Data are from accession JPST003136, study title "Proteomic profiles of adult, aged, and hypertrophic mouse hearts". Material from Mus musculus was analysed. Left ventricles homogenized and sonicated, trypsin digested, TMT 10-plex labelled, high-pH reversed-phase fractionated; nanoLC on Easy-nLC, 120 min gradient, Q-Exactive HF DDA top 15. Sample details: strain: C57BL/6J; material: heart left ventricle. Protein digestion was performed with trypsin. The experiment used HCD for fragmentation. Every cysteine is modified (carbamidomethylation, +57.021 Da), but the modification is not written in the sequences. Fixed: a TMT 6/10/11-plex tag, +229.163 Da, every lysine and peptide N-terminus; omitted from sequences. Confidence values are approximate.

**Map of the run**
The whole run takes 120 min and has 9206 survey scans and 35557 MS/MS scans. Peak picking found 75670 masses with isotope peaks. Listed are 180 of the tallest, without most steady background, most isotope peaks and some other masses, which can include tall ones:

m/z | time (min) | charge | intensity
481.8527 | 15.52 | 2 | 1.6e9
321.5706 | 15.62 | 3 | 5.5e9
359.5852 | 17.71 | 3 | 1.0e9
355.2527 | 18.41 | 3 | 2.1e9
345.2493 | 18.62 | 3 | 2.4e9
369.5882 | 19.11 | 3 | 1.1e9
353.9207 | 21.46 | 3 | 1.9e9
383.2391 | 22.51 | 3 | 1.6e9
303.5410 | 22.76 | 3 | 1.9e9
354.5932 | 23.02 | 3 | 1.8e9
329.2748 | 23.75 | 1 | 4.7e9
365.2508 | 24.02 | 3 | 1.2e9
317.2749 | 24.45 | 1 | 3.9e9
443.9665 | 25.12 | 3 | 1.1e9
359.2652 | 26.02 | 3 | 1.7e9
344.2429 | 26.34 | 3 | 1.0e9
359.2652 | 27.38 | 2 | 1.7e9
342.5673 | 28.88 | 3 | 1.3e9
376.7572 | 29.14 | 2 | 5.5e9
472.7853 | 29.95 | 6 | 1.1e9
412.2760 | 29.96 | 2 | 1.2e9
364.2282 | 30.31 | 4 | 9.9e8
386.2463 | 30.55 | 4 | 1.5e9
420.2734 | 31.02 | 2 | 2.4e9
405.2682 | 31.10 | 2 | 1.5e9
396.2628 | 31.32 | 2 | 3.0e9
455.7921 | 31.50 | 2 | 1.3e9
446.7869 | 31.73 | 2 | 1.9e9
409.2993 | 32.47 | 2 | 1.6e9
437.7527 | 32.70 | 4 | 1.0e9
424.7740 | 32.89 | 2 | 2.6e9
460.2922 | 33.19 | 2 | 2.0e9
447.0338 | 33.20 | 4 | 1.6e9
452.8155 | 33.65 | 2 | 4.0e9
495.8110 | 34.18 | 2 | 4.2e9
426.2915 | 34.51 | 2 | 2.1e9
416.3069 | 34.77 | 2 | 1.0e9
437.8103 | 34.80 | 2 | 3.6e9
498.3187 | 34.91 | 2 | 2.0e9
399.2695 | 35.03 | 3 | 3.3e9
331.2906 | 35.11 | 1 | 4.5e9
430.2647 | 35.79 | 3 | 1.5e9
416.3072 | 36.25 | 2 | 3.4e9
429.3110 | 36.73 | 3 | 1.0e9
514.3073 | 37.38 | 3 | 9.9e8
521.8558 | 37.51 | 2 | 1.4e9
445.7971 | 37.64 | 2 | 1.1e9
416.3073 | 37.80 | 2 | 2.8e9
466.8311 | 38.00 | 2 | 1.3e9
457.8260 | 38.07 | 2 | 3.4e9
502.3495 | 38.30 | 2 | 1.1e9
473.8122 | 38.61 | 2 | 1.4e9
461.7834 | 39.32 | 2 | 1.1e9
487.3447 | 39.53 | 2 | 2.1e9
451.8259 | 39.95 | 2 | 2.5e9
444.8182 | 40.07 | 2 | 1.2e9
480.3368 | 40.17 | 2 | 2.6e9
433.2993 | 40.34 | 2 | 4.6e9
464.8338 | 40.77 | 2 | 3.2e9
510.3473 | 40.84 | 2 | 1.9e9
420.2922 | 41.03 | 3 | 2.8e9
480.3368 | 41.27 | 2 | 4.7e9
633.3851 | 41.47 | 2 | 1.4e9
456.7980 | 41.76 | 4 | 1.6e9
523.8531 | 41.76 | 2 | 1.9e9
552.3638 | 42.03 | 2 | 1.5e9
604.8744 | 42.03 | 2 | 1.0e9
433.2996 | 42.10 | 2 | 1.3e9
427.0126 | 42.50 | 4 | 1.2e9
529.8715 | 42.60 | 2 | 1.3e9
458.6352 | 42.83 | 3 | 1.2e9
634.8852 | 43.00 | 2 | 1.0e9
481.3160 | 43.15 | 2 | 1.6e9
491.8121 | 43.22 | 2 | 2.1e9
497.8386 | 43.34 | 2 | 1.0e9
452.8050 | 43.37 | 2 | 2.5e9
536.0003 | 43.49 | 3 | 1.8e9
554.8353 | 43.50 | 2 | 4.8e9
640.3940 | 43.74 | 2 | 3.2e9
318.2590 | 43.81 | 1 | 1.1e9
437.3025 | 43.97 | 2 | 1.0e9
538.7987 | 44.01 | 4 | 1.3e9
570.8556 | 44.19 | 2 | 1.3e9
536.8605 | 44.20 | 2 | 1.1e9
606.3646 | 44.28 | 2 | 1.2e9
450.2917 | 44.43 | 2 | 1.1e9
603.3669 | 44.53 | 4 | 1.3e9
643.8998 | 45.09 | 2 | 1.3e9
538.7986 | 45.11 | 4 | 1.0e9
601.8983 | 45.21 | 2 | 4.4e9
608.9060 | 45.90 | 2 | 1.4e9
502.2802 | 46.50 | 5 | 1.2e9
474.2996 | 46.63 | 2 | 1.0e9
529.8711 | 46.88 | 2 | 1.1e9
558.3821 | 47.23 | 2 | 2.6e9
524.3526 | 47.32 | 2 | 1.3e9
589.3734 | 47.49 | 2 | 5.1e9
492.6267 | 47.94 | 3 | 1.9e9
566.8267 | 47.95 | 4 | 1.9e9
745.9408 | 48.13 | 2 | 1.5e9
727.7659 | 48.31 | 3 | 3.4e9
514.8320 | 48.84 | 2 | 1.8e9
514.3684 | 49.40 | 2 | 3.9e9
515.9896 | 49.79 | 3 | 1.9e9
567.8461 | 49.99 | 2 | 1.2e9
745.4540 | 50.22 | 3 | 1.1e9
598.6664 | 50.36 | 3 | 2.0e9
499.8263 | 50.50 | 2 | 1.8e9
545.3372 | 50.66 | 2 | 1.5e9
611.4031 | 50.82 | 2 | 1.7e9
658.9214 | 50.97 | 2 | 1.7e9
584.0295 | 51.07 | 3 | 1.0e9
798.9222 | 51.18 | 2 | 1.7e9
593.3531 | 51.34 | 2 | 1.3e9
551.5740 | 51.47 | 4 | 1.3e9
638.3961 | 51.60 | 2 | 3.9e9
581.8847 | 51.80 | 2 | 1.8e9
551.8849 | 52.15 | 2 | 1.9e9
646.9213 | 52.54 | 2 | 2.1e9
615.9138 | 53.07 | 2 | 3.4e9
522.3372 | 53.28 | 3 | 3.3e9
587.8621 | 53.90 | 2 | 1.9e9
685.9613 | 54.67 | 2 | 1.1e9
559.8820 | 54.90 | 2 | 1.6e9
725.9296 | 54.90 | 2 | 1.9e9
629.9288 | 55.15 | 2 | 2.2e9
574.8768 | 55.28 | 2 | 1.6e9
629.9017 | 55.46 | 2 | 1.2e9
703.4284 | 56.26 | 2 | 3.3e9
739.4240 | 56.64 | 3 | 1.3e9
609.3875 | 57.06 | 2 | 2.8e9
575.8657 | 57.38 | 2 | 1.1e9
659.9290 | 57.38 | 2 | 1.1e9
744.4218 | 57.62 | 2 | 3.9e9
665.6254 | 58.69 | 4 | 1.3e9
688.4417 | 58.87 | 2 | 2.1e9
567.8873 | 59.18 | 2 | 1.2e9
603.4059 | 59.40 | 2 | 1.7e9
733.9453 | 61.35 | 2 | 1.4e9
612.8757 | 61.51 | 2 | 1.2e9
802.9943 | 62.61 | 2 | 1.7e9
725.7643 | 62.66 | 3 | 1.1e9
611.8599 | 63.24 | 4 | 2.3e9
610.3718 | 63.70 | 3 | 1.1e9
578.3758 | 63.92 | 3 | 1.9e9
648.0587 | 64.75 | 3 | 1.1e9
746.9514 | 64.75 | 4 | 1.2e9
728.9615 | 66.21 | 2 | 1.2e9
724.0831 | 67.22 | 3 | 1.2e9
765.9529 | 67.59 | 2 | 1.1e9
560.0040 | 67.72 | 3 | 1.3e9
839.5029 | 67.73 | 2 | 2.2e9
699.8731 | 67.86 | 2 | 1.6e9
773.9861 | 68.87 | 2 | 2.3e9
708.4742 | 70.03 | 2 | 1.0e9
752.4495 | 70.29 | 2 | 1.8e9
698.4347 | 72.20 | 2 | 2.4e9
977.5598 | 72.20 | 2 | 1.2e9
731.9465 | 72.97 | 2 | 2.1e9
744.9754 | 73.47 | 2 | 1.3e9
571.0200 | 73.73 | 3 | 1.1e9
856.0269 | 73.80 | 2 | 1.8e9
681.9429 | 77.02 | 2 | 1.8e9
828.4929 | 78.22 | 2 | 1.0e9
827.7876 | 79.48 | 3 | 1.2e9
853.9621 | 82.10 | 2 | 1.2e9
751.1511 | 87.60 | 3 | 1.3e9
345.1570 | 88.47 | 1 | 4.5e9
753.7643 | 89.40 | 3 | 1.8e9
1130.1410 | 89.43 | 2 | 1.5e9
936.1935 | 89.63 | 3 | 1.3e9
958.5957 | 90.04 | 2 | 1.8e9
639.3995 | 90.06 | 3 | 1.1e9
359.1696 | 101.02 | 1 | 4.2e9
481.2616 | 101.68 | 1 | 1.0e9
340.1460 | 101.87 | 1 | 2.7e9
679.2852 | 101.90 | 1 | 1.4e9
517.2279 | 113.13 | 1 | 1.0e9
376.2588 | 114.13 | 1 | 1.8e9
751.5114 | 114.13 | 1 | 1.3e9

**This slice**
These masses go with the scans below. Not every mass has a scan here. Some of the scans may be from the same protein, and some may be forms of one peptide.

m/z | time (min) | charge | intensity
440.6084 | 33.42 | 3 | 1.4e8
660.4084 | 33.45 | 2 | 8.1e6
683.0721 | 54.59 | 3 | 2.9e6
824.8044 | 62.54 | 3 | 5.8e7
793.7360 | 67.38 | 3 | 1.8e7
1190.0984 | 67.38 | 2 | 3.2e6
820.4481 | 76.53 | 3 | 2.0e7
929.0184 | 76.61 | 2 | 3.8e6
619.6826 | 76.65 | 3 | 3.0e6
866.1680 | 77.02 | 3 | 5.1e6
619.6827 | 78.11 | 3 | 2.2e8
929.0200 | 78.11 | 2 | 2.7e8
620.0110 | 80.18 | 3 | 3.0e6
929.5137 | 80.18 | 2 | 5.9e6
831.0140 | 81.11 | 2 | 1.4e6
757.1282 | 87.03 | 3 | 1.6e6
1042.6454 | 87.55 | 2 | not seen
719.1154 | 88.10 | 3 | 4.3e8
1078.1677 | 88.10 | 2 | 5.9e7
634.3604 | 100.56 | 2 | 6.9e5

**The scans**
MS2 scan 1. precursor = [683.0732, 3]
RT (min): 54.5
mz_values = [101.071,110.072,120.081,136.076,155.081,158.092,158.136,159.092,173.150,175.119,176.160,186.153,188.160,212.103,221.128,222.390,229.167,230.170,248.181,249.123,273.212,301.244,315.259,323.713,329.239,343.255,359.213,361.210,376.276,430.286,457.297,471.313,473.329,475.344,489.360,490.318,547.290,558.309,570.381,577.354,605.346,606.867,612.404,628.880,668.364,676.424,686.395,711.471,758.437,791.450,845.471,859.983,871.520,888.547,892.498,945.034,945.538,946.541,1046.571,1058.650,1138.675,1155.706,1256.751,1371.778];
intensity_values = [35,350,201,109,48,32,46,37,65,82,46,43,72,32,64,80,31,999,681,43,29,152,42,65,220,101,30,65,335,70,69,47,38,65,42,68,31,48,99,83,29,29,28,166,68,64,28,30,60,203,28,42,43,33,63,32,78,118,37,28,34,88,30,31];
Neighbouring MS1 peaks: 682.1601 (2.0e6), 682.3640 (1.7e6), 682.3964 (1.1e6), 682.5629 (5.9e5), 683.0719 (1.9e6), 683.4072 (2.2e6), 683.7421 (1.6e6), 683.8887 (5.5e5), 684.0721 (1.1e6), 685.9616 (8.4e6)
Assignments:
376.276	y1 +K
323.713	y3++ +NR
888.547	y5 +IE
1058.650	y7 +GI
1155.706	y8 +P
1256.751	y9 +T
628.880	y9++
1371.778	y10 +D
686.395	y10++
859.983	y13++ +TFV
329.239	b1 +V
430.286	b2 +T
577.354	b3 +F
676.424	b4 +V
791.450	b5 +D
892.498	b6 +T
1046.571	b8 +PG
758.437	y4-NH3
871.520	y5-NH3
1138.675	y8-NH3
301.244	a1
120.081	Imm-F
230.170	intact tag
Assignment: VTFVDTPGIIENRK
Conf.: near certain, 98%
Other possibilities: none in contention

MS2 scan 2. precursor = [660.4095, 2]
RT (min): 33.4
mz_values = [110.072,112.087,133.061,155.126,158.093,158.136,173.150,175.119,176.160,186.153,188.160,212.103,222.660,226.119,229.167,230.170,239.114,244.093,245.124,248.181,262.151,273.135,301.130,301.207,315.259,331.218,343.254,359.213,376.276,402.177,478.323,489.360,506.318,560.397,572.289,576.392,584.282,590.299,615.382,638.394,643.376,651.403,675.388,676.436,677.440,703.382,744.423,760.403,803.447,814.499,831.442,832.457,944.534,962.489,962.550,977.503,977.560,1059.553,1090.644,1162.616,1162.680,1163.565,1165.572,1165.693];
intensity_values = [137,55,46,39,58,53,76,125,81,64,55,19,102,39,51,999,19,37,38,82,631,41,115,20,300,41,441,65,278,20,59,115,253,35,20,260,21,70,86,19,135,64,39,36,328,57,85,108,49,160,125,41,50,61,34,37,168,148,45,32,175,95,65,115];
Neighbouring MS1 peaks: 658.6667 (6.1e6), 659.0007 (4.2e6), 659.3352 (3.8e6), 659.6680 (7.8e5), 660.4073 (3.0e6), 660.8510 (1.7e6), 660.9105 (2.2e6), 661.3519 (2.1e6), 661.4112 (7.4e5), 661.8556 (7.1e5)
Assignments:
376.276	y1 +K
489.360	y2 +I
576.392	y3 +S
677.440	y4 +T
814.499	y5 +H
977.560	y6 +Y
343.254	b1 +I
506.318	b2 +Y
643.376	b3 +H
744.423	b4 +T
944.534	b6 +SI
315.259	a1
478.323	a2
615.382	a3
651.403	precursor-H2O++
239.114	HT internal
273.135	YH-CO internal
301.130	YH internal
402.177	YHT internal
110.072	Imm-H
230.170	intact tag
Assignment: IYHTSIK
Conf.: near certain, 99%
Other possibilities: none in contention

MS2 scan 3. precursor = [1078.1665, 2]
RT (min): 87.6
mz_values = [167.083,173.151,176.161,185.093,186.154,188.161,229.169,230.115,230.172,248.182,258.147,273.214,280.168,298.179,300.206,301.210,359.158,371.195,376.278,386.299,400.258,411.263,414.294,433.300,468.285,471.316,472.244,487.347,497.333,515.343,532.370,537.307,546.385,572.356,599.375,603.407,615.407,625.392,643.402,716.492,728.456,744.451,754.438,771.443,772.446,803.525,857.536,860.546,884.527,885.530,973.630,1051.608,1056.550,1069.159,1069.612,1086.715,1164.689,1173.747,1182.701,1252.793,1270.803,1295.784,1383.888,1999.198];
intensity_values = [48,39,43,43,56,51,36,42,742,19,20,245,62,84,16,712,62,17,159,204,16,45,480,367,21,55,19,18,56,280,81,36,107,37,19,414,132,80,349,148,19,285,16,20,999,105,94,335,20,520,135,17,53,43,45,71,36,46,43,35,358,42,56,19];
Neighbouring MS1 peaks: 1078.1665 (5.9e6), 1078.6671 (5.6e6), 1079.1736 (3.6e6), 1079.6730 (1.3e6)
Assignments:
376.278	y1 +K
433.300	y2 +G
546.385	y3 +L
603.407	y4 +G
716.492	y5 +I
803.525	y6 +S
860.546	y7 +G
973.630	y8 +L
1086.715	y9 +L
1173.747	y10 +S
1270.803	y11 +P
1383.888	y12 +L
301.210	b1 +A
414.294	b2 +I
515.343	b3 +T
643.402	b4 +Q
772.446	b5 +E
885.530	b6 +L
1069.612	b8 +PS
1182.701	b9 +L
1295.784	b10 +L
1252.793	y11-H2O
497.333	b3-H2O
625.392	b4-H2O
754.438	b5-H2O
1051.608	b8-H2O
1164.689	b9-H2O
273.214	a1
386.299	a2
487.347	a3
615.407	a4
744.451	a5
857.536	a6
1069.159	precursor-H2O++
167.083	PS-H2O internal
185.093	PS internal
230.115	TQ internal
258.147	LGS internal
280.168	LPS-H2O internal
298.179	LPS internal
359.158	TQE internal
371.195	QEL internal
411.263	LPSL internal
468.285	PSLLG internal
472.244	ITQE internal
230.172	intact tag
Assignment: AITQELPSLLGSIGLGK
Conf.: very likely, 90%
Other possibilities: none in contention

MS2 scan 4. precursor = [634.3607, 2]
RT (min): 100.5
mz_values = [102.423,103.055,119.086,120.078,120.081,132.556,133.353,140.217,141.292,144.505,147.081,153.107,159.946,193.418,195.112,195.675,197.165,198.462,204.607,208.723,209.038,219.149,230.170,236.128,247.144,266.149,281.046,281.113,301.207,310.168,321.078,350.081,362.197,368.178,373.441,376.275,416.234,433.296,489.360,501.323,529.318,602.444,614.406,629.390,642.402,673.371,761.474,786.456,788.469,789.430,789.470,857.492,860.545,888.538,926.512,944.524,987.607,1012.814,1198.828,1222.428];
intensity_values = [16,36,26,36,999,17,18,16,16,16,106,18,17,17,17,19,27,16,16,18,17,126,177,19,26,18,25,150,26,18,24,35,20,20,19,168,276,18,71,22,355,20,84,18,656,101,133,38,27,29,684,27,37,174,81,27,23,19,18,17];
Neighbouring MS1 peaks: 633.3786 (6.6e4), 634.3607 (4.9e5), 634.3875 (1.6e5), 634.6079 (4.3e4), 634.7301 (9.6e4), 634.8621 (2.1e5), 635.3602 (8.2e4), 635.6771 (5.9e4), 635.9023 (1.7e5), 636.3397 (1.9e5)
Assignments:
281.113	y2 +FD
301.207	b1 +A
416.234	b2 +D
529.318	b3 +L
642.402	b4 +I
789.470	b5 +F
888.538	b6 +V
987.607	b7 +V
501.323	a3
614.406	a4
761.474	a5
860.545	a6
219.149	FV-CO internal
247.144	FV internal
120.081	Imm-F
230.170	intact tag
Assignment: ADLIFVVFD
Conf.: near certain, 99%
Other possibilities: none in contention

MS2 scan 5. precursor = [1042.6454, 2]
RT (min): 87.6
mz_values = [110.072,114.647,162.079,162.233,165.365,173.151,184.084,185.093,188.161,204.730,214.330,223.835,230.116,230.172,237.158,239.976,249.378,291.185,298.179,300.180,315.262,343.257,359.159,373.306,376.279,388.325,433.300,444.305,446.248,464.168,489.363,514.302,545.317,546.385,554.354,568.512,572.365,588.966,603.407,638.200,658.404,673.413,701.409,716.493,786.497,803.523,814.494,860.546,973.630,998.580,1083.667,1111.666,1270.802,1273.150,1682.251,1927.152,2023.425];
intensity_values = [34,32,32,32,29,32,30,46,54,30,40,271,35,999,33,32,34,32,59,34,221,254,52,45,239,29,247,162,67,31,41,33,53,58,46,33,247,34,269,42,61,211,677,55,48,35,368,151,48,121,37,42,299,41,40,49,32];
Relative to scan 3, the neutral mass is about 71.04 Da lighter. Shared peaks include that scan's y2, y3, y4, y5, y6, y7, y8 and y11. Moved by the same mass: scan 3's b2 to 343.257 (b1 here), b3 to 444.305 (b2 here), b4 to 572.365 (b3 here), b5 to 701.409 (b4 here), b6 to 814.494 (b5 here).
Assignments:
376.279	y1 +K
433.300	y2 +G
546.385	y3 +L
603.407	y4 +G
716.493	y5 +I
803.523	y6 +S
860.546	y7 +G
973.630	y8 +L
1270.802	y11 +PSL
343.257	b1 +I
444.305	b2 +T
572.365	b3 +Q
701.409	b4 +E
814.494	b5 +L
998.580	b7 +PS
1111.666	b8 +L
786.497	y6-NH3
554.354	b3-H2O
315.262	a1
673.413	a4
1083.667	a8
185.093	PS internal
230.116	TQ internal
298.179	LPS internal
359.159	TQE internal
230.172	intact tag
Assignment: ITQELPSLLGSIGLGK
Conf.: near certain, 99%
Other possibilities: none in contention

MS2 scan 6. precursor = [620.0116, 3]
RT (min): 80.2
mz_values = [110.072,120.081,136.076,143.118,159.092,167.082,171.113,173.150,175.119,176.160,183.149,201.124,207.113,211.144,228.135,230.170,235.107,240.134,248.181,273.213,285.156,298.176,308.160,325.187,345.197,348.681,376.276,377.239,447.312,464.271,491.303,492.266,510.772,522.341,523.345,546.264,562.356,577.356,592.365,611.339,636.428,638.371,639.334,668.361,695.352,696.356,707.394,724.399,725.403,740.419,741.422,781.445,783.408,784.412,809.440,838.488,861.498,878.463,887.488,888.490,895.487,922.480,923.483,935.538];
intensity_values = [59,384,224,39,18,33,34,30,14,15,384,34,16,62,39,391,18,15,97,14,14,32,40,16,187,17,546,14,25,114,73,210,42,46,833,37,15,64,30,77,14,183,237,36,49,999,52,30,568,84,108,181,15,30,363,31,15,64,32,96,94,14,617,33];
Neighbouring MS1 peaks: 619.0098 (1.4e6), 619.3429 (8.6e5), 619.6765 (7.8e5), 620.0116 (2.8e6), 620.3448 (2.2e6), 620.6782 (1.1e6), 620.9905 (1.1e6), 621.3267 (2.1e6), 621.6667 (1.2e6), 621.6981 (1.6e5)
Assignments:
376.276	y1 +K
523.345	y2 +F
638.371	y3 +N(+0.98)
725.403	y4 +S
838.488	y5 +I
935.538	y6 +P
345.197	b1 +D
492.266	b2 +F
639.334	b3 +F
696.356	b4 +G
809.440	b5 +I
923.483	b6 +N
707.394	y4-H2O
464.271	a2
611.339	a3
668.361	a4
781.445	a5
895.487	a6
143.118	GI-CO internal
171.113	GI internal
183.149	PI-CO internal
201.124	IS internal
211.144	PI internal
228.135	IN internal
285.156	GIN internal
298.176	PIS internal
325.187	INP internal
120.081	Imm-F
230.170	intact tag
Assignment: DFFGINPISN(+0.98)FK
Conf.: near certain, 99%
Other possibilities: none in contention

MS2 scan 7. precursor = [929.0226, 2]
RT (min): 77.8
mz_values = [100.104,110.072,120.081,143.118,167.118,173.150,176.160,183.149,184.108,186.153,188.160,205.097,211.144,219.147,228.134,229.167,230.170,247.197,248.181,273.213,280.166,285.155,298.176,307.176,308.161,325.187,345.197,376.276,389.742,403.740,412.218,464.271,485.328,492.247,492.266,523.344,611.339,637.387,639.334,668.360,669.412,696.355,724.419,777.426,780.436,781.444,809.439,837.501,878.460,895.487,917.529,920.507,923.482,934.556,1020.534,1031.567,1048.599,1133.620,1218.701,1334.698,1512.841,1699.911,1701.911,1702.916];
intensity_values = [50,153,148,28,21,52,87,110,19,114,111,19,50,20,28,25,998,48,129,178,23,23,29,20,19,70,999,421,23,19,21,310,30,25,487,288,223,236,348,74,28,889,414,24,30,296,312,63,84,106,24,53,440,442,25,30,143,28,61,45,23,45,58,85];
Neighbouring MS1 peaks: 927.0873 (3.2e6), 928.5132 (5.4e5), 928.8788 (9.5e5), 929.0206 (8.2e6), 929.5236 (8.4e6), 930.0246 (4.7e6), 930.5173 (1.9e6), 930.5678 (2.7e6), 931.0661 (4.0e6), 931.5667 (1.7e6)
Relative to scan 6, the neutral mass is about 0.98 Da lighter. Shared peaks include scan 6's b1, b2, b3, b4, b5, b6, y1 and y2. Shifted by that mass: scan 6's y3 to 637.387, y4 to 724.419, y5 to 837.501, y6 to 934.556.
Assignments:
376.276	y1 +K
523.344	y2 +F
637.387	y3 +N
724.419	y4 +S
837.501	y5 +I
934.556	y6 +P
1048.599	y7 +N
1218.701	y9 +GI
1512.841	y11 +FF
345.197	b1 +D
492.266	b2 +F
639.334	b3 +F
696.355	b4 +G
809.439	b5 +I
923.482	b6 +N
1020.534	b7 +P
1133.620	b8 +I
1334.698	b10 +SN
917.529	y6-NH3
1031.567	y7-NH3
464.271	a2
611.339	a3
668.360	a4
781.444	a5
895.487	a6
920.507	precursor-NH3++
183.149	PI-CO internal
205.097	FG internal
211.144	PI internal
228.134	IN internal
280.166	PIS-H2O internal
285.155	GIN internal
298.176	PIS internal
325.187	INP internal
412.218	NPIS internal
120.081	Imm-F
230.170	intact tag
Assignment: DFFGINPISNFK
Conf.: near certain, 99%
Other possibilities: none in contention

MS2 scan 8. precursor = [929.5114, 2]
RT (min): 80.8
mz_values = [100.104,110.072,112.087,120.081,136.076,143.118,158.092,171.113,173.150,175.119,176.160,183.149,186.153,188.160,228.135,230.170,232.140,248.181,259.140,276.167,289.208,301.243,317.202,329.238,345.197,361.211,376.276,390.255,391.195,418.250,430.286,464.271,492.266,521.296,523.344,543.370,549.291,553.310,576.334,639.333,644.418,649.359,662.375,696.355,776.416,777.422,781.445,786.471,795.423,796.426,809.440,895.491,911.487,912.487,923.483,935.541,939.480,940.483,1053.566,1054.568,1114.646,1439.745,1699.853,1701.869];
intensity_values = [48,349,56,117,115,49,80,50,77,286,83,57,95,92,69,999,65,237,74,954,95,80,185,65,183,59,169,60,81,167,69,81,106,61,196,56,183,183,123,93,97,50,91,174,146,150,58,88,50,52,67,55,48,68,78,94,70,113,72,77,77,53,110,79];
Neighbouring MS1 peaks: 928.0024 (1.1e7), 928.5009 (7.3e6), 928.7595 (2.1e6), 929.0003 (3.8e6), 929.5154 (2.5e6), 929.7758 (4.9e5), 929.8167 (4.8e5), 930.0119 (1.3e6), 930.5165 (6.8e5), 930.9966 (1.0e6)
Same neutral mass as scan 6, at another charge. Recurring here: scan 6's b2, b3, b4, b5, b6, y1, y2 and y6.
Assignments:
376.276	y1 +K
523.344	y2 +F
935.541	y6
345.197	b1 +D
492.266	b2 +F
639.333	b3 +F
696.355	b4 +G
809.440	b5 +I
923.483	b6 +N
317.202	a1
464.271	a2
781.445	a5
895.491	a6
120.081	Imm-F
230.170	intact tag
Assignment: DFFGINPISN(+0.98)FK
Conf.: very likely, 90%
Other possibilities: none in contention

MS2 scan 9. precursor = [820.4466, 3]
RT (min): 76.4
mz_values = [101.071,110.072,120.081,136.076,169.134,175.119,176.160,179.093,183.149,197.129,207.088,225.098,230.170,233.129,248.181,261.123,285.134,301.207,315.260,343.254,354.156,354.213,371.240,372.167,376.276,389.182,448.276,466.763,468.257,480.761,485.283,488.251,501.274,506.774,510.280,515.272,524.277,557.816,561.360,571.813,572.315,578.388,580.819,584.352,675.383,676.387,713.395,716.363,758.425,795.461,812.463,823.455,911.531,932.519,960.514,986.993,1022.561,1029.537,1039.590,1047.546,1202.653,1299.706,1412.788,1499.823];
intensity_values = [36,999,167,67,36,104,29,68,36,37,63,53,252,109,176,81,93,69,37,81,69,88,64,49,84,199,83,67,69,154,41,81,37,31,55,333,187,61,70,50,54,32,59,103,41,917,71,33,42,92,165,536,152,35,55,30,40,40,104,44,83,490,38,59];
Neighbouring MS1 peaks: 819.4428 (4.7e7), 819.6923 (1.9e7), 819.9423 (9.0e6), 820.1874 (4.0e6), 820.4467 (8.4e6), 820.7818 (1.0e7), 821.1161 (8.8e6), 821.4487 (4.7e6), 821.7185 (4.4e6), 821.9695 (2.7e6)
Assignments:
175.119	y1 +R
371.240	y3 +PV
485.283	y4 +N
584.352	y5 +V
713.395	y6 +E
812.463	y7 +V
911.531	y8 +V
1039.590	y9 +Q
1202.653	y10 +Y
1299.706	y11 +P
1412.788	y12 +L
1499.823	y13 +S
301.207	b1 +A
448.276	b2 +F
561.360	b3 +L
676.387	b4 +D
823.455	b5 +F
960.514	b6 +H
480.761	b6++
1047.546	b7 +S
524.277	b7++
580.819	b8++ +L
354.213	y3-NH3
468.257	y4-NH3
1022.561	y9-NH3
1029.537	b7-H2O
515.272	b7-H2O++
571.813	b8-H2O++
795.461	a5
932.519	a6
169.134	PV-CO internal
197.129	PV internal
207.088	HS-H2O internal
225.098	HS internal
233.129	PY-CO internal
261.123	PY internal
285.134	FH internal
354.156	FHS-H2O internal
372.167	FHS internal
389.182	PYQ internal
488.251	PYQV internal
716.363	PYQVVE internal
101.071	Imm-Q
110.072	Imm-H
120.081	Imm-F
136.076	Imm-Y
230.170	intact tag
572.315	b8-H2O++ iso1
Assignment: AFLDFHSLPYQVVEVNPVR
Conf.: near certain, 99%
Other possibilities: none in contention

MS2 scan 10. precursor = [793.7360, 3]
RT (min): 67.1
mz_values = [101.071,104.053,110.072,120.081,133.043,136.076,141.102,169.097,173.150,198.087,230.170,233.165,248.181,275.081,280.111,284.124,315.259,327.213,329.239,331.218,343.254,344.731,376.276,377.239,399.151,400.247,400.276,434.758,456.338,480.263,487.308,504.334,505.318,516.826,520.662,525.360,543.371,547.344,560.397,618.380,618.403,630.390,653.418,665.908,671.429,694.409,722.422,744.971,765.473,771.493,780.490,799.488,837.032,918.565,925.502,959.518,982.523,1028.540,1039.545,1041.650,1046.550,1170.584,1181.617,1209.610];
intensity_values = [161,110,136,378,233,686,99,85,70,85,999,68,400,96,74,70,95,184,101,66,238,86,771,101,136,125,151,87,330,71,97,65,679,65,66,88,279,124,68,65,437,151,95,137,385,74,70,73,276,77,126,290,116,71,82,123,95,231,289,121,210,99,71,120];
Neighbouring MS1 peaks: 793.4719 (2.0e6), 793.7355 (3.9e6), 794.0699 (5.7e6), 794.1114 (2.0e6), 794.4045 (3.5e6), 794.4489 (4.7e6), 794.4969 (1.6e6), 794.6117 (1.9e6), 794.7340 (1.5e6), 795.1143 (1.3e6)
Assignments:
376.276	y1 +K
505.318	y2 +E
618.403	y3 +L
765.473	y4 +F
925.502	y5 +C
982.523	y6 +G
1039.545	y7 +G
1170.584	y8 +M
343.254	b1 +L
456.338	b2 +L
543.371	b3 +S
671.429	b4 +Q
799.488	b5 +Q
959.518	b6 +C
1046.550	b7 +S
1209.610	b8 +Y
487.308	y2-H2O
525.360	b3-H2O
653.418	b4-H2O
1028.540	b7-H2O
315.259	a1
771.493	a5
1181.617	a8
275.081	GGC internal
101.071	Imm-Q
104.053	Imm-M
120.081	Imm-F
133.043	Imm-C(cam)
136.076	Imm-Y
230.170	intact tag
Assignment: LLSQQCSYMGGCFLEK
Conf.: near certain, 99%
Other possibilities: none in contention

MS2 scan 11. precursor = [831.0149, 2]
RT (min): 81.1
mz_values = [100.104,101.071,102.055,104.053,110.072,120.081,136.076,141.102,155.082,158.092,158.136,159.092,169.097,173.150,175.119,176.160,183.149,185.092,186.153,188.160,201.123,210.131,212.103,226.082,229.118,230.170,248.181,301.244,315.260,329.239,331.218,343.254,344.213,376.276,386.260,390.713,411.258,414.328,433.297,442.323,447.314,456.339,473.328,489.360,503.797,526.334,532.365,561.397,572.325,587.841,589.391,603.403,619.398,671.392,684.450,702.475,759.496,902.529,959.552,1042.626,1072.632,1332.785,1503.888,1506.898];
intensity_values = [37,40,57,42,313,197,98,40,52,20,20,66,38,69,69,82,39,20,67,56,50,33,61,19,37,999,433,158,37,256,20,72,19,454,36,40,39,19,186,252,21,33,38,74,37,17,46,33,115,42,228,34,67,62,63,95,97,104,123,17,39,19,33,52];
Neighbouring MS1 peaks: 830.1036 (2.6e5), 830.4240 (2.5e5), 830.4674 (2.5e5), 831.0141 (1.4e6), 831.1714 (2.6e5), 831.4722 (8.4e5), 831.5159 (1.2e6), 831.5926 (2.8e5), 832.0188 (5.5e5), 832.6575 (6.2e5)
Assignments:
376.276	y1 +K
433.297	y2 +G
532.365	y3 +V
619.398	y4 +S
902.529	y6 +PW
959.552	y7 +G
1072.632	y8 +L
1332.785	y10 +LF
329.239	b1 +V
442.323	b2 +L
589.391	b3 +F
702.475	b4 +L
759.496	b5 +G
1042.626	b7 +PW
301.244	a1
414.328	a2
561.397	a3
155.082	GP internal
120.081	Imm-F
159.092	Imm-W
230.170	intact tag
Assignment: VLFLGPWSVGK
Conf.: near certain, 99%
Other possibilities: none in contention

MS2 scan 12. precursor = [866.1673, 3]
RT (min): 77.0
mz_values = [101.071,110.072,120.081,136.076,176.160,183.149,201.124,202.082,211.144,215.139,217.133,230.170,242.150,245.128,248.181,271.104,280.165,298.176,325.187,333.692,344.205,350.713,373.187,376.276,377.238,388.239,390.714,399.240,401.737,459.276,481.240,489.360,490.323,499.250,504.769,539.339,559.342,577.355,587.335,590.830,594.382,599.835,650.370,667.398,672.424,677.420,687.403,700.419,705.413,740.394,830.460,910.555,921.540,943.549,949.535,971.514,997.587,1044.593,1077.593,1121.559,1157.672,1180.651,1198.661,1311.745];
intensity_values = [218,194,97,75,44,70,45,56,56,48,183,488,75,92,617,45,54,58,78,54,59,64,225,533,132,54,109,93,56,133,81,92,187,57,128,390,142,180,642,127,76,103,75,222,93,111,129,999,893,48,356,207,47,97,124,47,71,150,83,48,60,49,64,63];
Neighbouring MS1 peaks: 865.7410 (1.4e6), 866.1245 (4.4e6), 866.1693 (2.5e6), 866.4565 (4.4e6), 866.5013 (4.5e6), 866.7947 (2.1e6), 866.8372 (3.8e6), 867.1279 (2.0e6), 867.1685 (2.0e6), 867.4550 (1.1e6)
Assignments:
376.276	y1 +K
539.339	y2 +Y
667.398	y3 +Q
830.460	y4 +Y
943.549	y5 +L
1044.593	y6 +T
1157.672	y7 +L
388.239	b2 +SA
459.276	b3 +A
587.335	b4 +Q
700.419	b5 +L
910.555	b7 +PL
997.587	b8 +S
1198.661	b10 +NS
1311.745	b11 +L
650.370	y3-NH3
1180.651	b10-H2O
559.342	a4
672.424	a5
183.149	LP-CO internal
201.124	LS internal
202.082	SN internal
211.144	LP internal
215.139	LT internal
242.150	QL internal
280.165	PLS-H2O internal
298.176	PLS internal
499.250	PLSNS internal
101.071	Imm-Q
136.076	Imm-Y
230.170	intact tag
Assignment: SAAQLPLSNSLQLTLYQYK
Conf.: near certain, 99%
Other possibilities: none in contention

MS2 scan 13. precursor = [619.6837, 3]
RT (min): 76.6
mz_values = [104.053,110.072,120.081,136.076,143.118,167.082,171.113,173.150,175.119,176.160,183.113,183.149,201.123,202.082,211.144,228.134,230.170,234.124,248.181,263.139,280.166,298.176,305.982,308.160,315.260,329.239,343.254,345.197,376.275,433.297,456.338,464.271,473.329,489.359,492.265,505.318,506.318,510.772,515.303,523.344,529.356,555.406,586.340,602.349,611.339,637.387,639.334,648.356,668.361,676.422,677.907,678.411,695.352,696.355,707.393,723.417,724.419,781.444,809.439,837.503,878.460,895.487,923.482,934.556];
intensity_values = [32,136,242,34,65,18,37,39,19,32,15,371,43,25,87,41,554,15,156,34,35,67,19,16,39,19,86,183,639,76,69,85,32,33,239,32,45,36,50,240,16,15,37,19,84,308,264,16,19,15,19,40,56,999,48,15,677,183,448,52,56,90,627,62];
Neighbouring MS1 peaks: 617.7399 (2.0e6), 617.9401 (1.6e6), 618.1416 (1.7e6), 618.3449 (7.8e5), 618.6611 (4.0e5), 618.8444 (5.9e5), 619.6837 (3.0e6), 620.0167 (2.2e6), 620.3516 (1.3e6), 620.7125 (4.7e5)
The same neutral mass as scan 7, at another charge. Shared peaks include that scan's b5, b6, y1, y2, y3, y4, y5 and y6.
Assignments:
376.275	y1 +K
523.344	y2 +F
637.387	y3 +N
724.419	y4 +S
837.503	y5 +I
934.556	y6 +P
345.197	b1 +D
492.265	b2 +F
639.334	b3 +F
696.355	b4 +G
809.439	b5 +I
923.482	b6 +N
506.318	y2-NH3
707.393	y4-NH3
464.271	a2
611.339	a3
668.361	a4
781.444	a5
895.487	a6
143.118	GI-CO internal
171.113	GI internal
183.113	IS-H2O internal
183.149	PI-CO internal
201.123	IS internal
202.082	SN internal
211.144	PI internal
228.134	IN internal
280.166	PIS-H2O internal
298.176	PIS internal
120.081	Imm-F
230.170	intact tag
Assignment: DFFGINPISNFK
Conf.: near certain, 99%
Other possibilities: none in contention

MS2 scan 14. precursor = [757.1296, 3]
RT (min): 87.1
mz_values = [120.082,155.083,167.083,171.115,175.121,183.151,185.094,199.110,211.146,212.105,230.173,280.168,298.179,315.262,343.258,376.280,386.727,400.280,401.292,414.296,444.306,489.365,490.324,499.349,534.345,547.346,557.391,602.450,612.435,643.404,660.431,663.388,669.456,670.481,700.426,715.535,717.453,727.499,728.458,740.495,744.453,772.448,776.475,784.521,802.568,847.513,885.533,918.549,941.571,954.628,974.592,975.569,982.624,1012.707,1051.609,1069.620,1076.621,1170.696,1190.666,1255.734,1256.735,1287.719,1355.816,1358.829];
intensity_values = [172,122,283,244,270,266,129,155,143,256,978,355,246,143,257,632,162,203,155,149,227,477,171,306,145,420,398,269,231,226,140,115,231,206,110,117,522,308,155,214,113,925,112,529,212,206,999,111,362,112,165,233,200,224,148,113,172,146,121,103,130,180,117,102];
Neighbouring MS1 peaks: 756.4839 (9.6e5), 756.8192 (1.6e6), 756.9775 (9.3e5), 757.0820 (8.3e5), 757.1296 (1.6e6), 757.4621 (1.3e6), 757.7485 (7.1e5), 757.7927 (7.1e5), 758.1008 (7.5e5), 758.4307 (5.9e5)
Compared with scan 3, the neutral mass is about 114.05 Da heavier. Recurring here: that scan's b2, b4, b5, b6 and b8. Shifted by that mass: that scan's y1 to 490.324 (y2 here), y2 to 547.346 (y3 here), y3 to 660.431 (y4 here), y4 to 717.453 (y5 here), y7 to 974.592 (y8 here).
Assignments:
490.324	y2 +KN
547.346	y3 +G
660.431	y4 +L
717.453	y5 +G
974.592	y8 +GSI
414.296	b2 +AI
643.404	b4 +TQ
772.448	b5 +E
885.533	b6 +L
1069.620	b8 +PS
700.426	y5-NH3
1051.609	b8-H2O
744.453	a5
280.168	LPS-H2O internal
298.179	LPS internal
230.173	intact tag
Assignment: AITQELPSLLGSIGLGKN
Conf.: very likely, 90%
Other possibilities: none in contention

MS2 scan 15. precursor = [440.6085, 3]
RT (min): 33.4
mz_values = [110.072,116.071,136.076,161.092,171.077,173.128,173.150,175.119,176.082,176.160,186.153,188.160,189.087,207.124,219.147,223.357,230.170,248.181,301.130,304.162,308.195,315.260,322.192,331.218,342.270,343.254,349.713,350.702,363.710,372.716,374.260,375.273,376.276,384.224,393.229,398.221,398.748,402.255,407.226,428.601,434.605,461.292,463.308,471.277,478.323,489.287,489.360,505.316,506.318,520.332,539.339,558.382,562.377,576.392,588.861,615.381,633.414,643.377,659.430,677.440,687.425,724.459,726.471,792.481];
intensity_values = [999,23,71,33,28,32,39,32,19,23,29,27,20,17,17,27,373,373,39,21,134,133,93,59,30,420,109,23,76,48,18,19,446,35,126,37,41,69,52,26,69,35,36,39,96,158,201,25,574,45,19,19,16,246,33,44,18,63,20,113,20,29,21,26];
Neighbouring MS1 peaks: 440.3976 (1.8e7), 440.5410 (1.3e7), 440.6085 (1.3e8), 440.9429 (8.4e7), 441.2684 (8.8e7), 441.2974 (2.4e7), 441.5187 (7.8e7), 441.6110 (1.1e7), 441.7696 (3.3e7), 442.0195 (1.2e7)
Same neutral mass as scan 2, at another charge and at about the same time. The peaks in common include that scan's b1, b2, b3, y1, y2, y3 and y4.
Assignments:
376.276	y1 +K
489.360	y2 +I
576.392	y3 +S
677.440	y4 +T
489.287	y6++ +YH
343.254	b1 +I
506.318	b2 +Y
643.377	b3 +H
322.192	b3++
372.716	b4++ +T
558.382	y3-H2O
659.430	y4-H2O
398.748	y5-H2O++
363.710	b4-H2O++
407.226	b5-H2O++
315.260	a1
478.323	a2
615.381	a3
434.605	precursor-H2O+++
161.092	TS-CO internal
171.077	TS-H2O internal
189.087	TS internal
301.130	YH internal
110.072	Imm-H
136.076	Imm-Y
230.170	intact tag
Assignment: IYHTSIK
Conf.: near certain, 99%
Other possibilities: none in contention

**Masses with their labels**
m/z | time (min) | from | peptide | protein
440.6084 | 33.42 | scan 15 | IYHTSIK | Srl
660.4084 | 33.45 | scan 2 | IYHTSIK | Srl
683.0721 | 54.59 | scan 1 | VTFVDTPGIIENRK | Srl
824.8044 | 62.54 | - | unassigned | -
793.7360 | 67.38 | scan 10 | LLSQQCSYMGGCFLEK | Srl
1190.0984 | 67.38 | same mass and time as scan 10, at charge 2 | LLSQQCSYMGGCFLEK | Srl
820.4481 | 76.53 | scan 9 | AFLDFHSLPYQVVEVNPVR | Ptges2
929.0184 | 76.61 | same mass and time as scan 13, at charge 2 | DFFGINPISNFK | Srl
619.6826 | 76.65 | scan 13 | DFFGINPISNFK | Srl
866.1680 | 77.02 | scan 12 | SAAQLPLSNSLQLTLYQYK | Ptges2
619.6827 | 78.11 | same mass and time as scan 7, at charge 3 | DFFGINPISNFK | Srl
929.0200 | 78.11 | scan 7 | DFFGINPISNFK | Srl
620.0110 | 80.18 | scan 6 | DFFGINPISN(+0.98)FK | Srl
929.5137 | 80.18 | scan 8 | DFFGINPISN(+0.98)FK | Srl
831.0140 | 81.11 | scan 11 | VLFLGPWSVGK | Srl
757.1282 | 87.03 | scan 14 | AITQELPSLLGSIGLGKN | Srl
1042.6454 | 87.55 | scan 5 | ITQELPSLLGSIGLGK | Srl
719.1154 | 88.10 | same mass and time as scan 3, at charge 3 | AITQELPSLLGSIGLGK | Srl
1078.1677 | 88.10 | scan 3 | AITQELPSLLGSIGLGK | Srl
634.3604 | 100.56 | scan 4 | ADLIFVVFD | Srl

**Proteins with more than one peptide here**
- Scans 1, 2, 3, 4, 5, 6, 7, 8, 10, 11, 13, 14 and 15: 9 peptides of Sarcalumenin (Srl, Q7TQ48). These scans cover residues 62-68, 95-105, 185-198, 217-225, 402-429 and 433-450 of its 472 residues.
- Scans 9 and 12: 2 peptides of Prostaglandin E synthase 2 (Ptges2, Q8BWM0). These scans cover residues 89-107 and 117-135 of its 384 residues.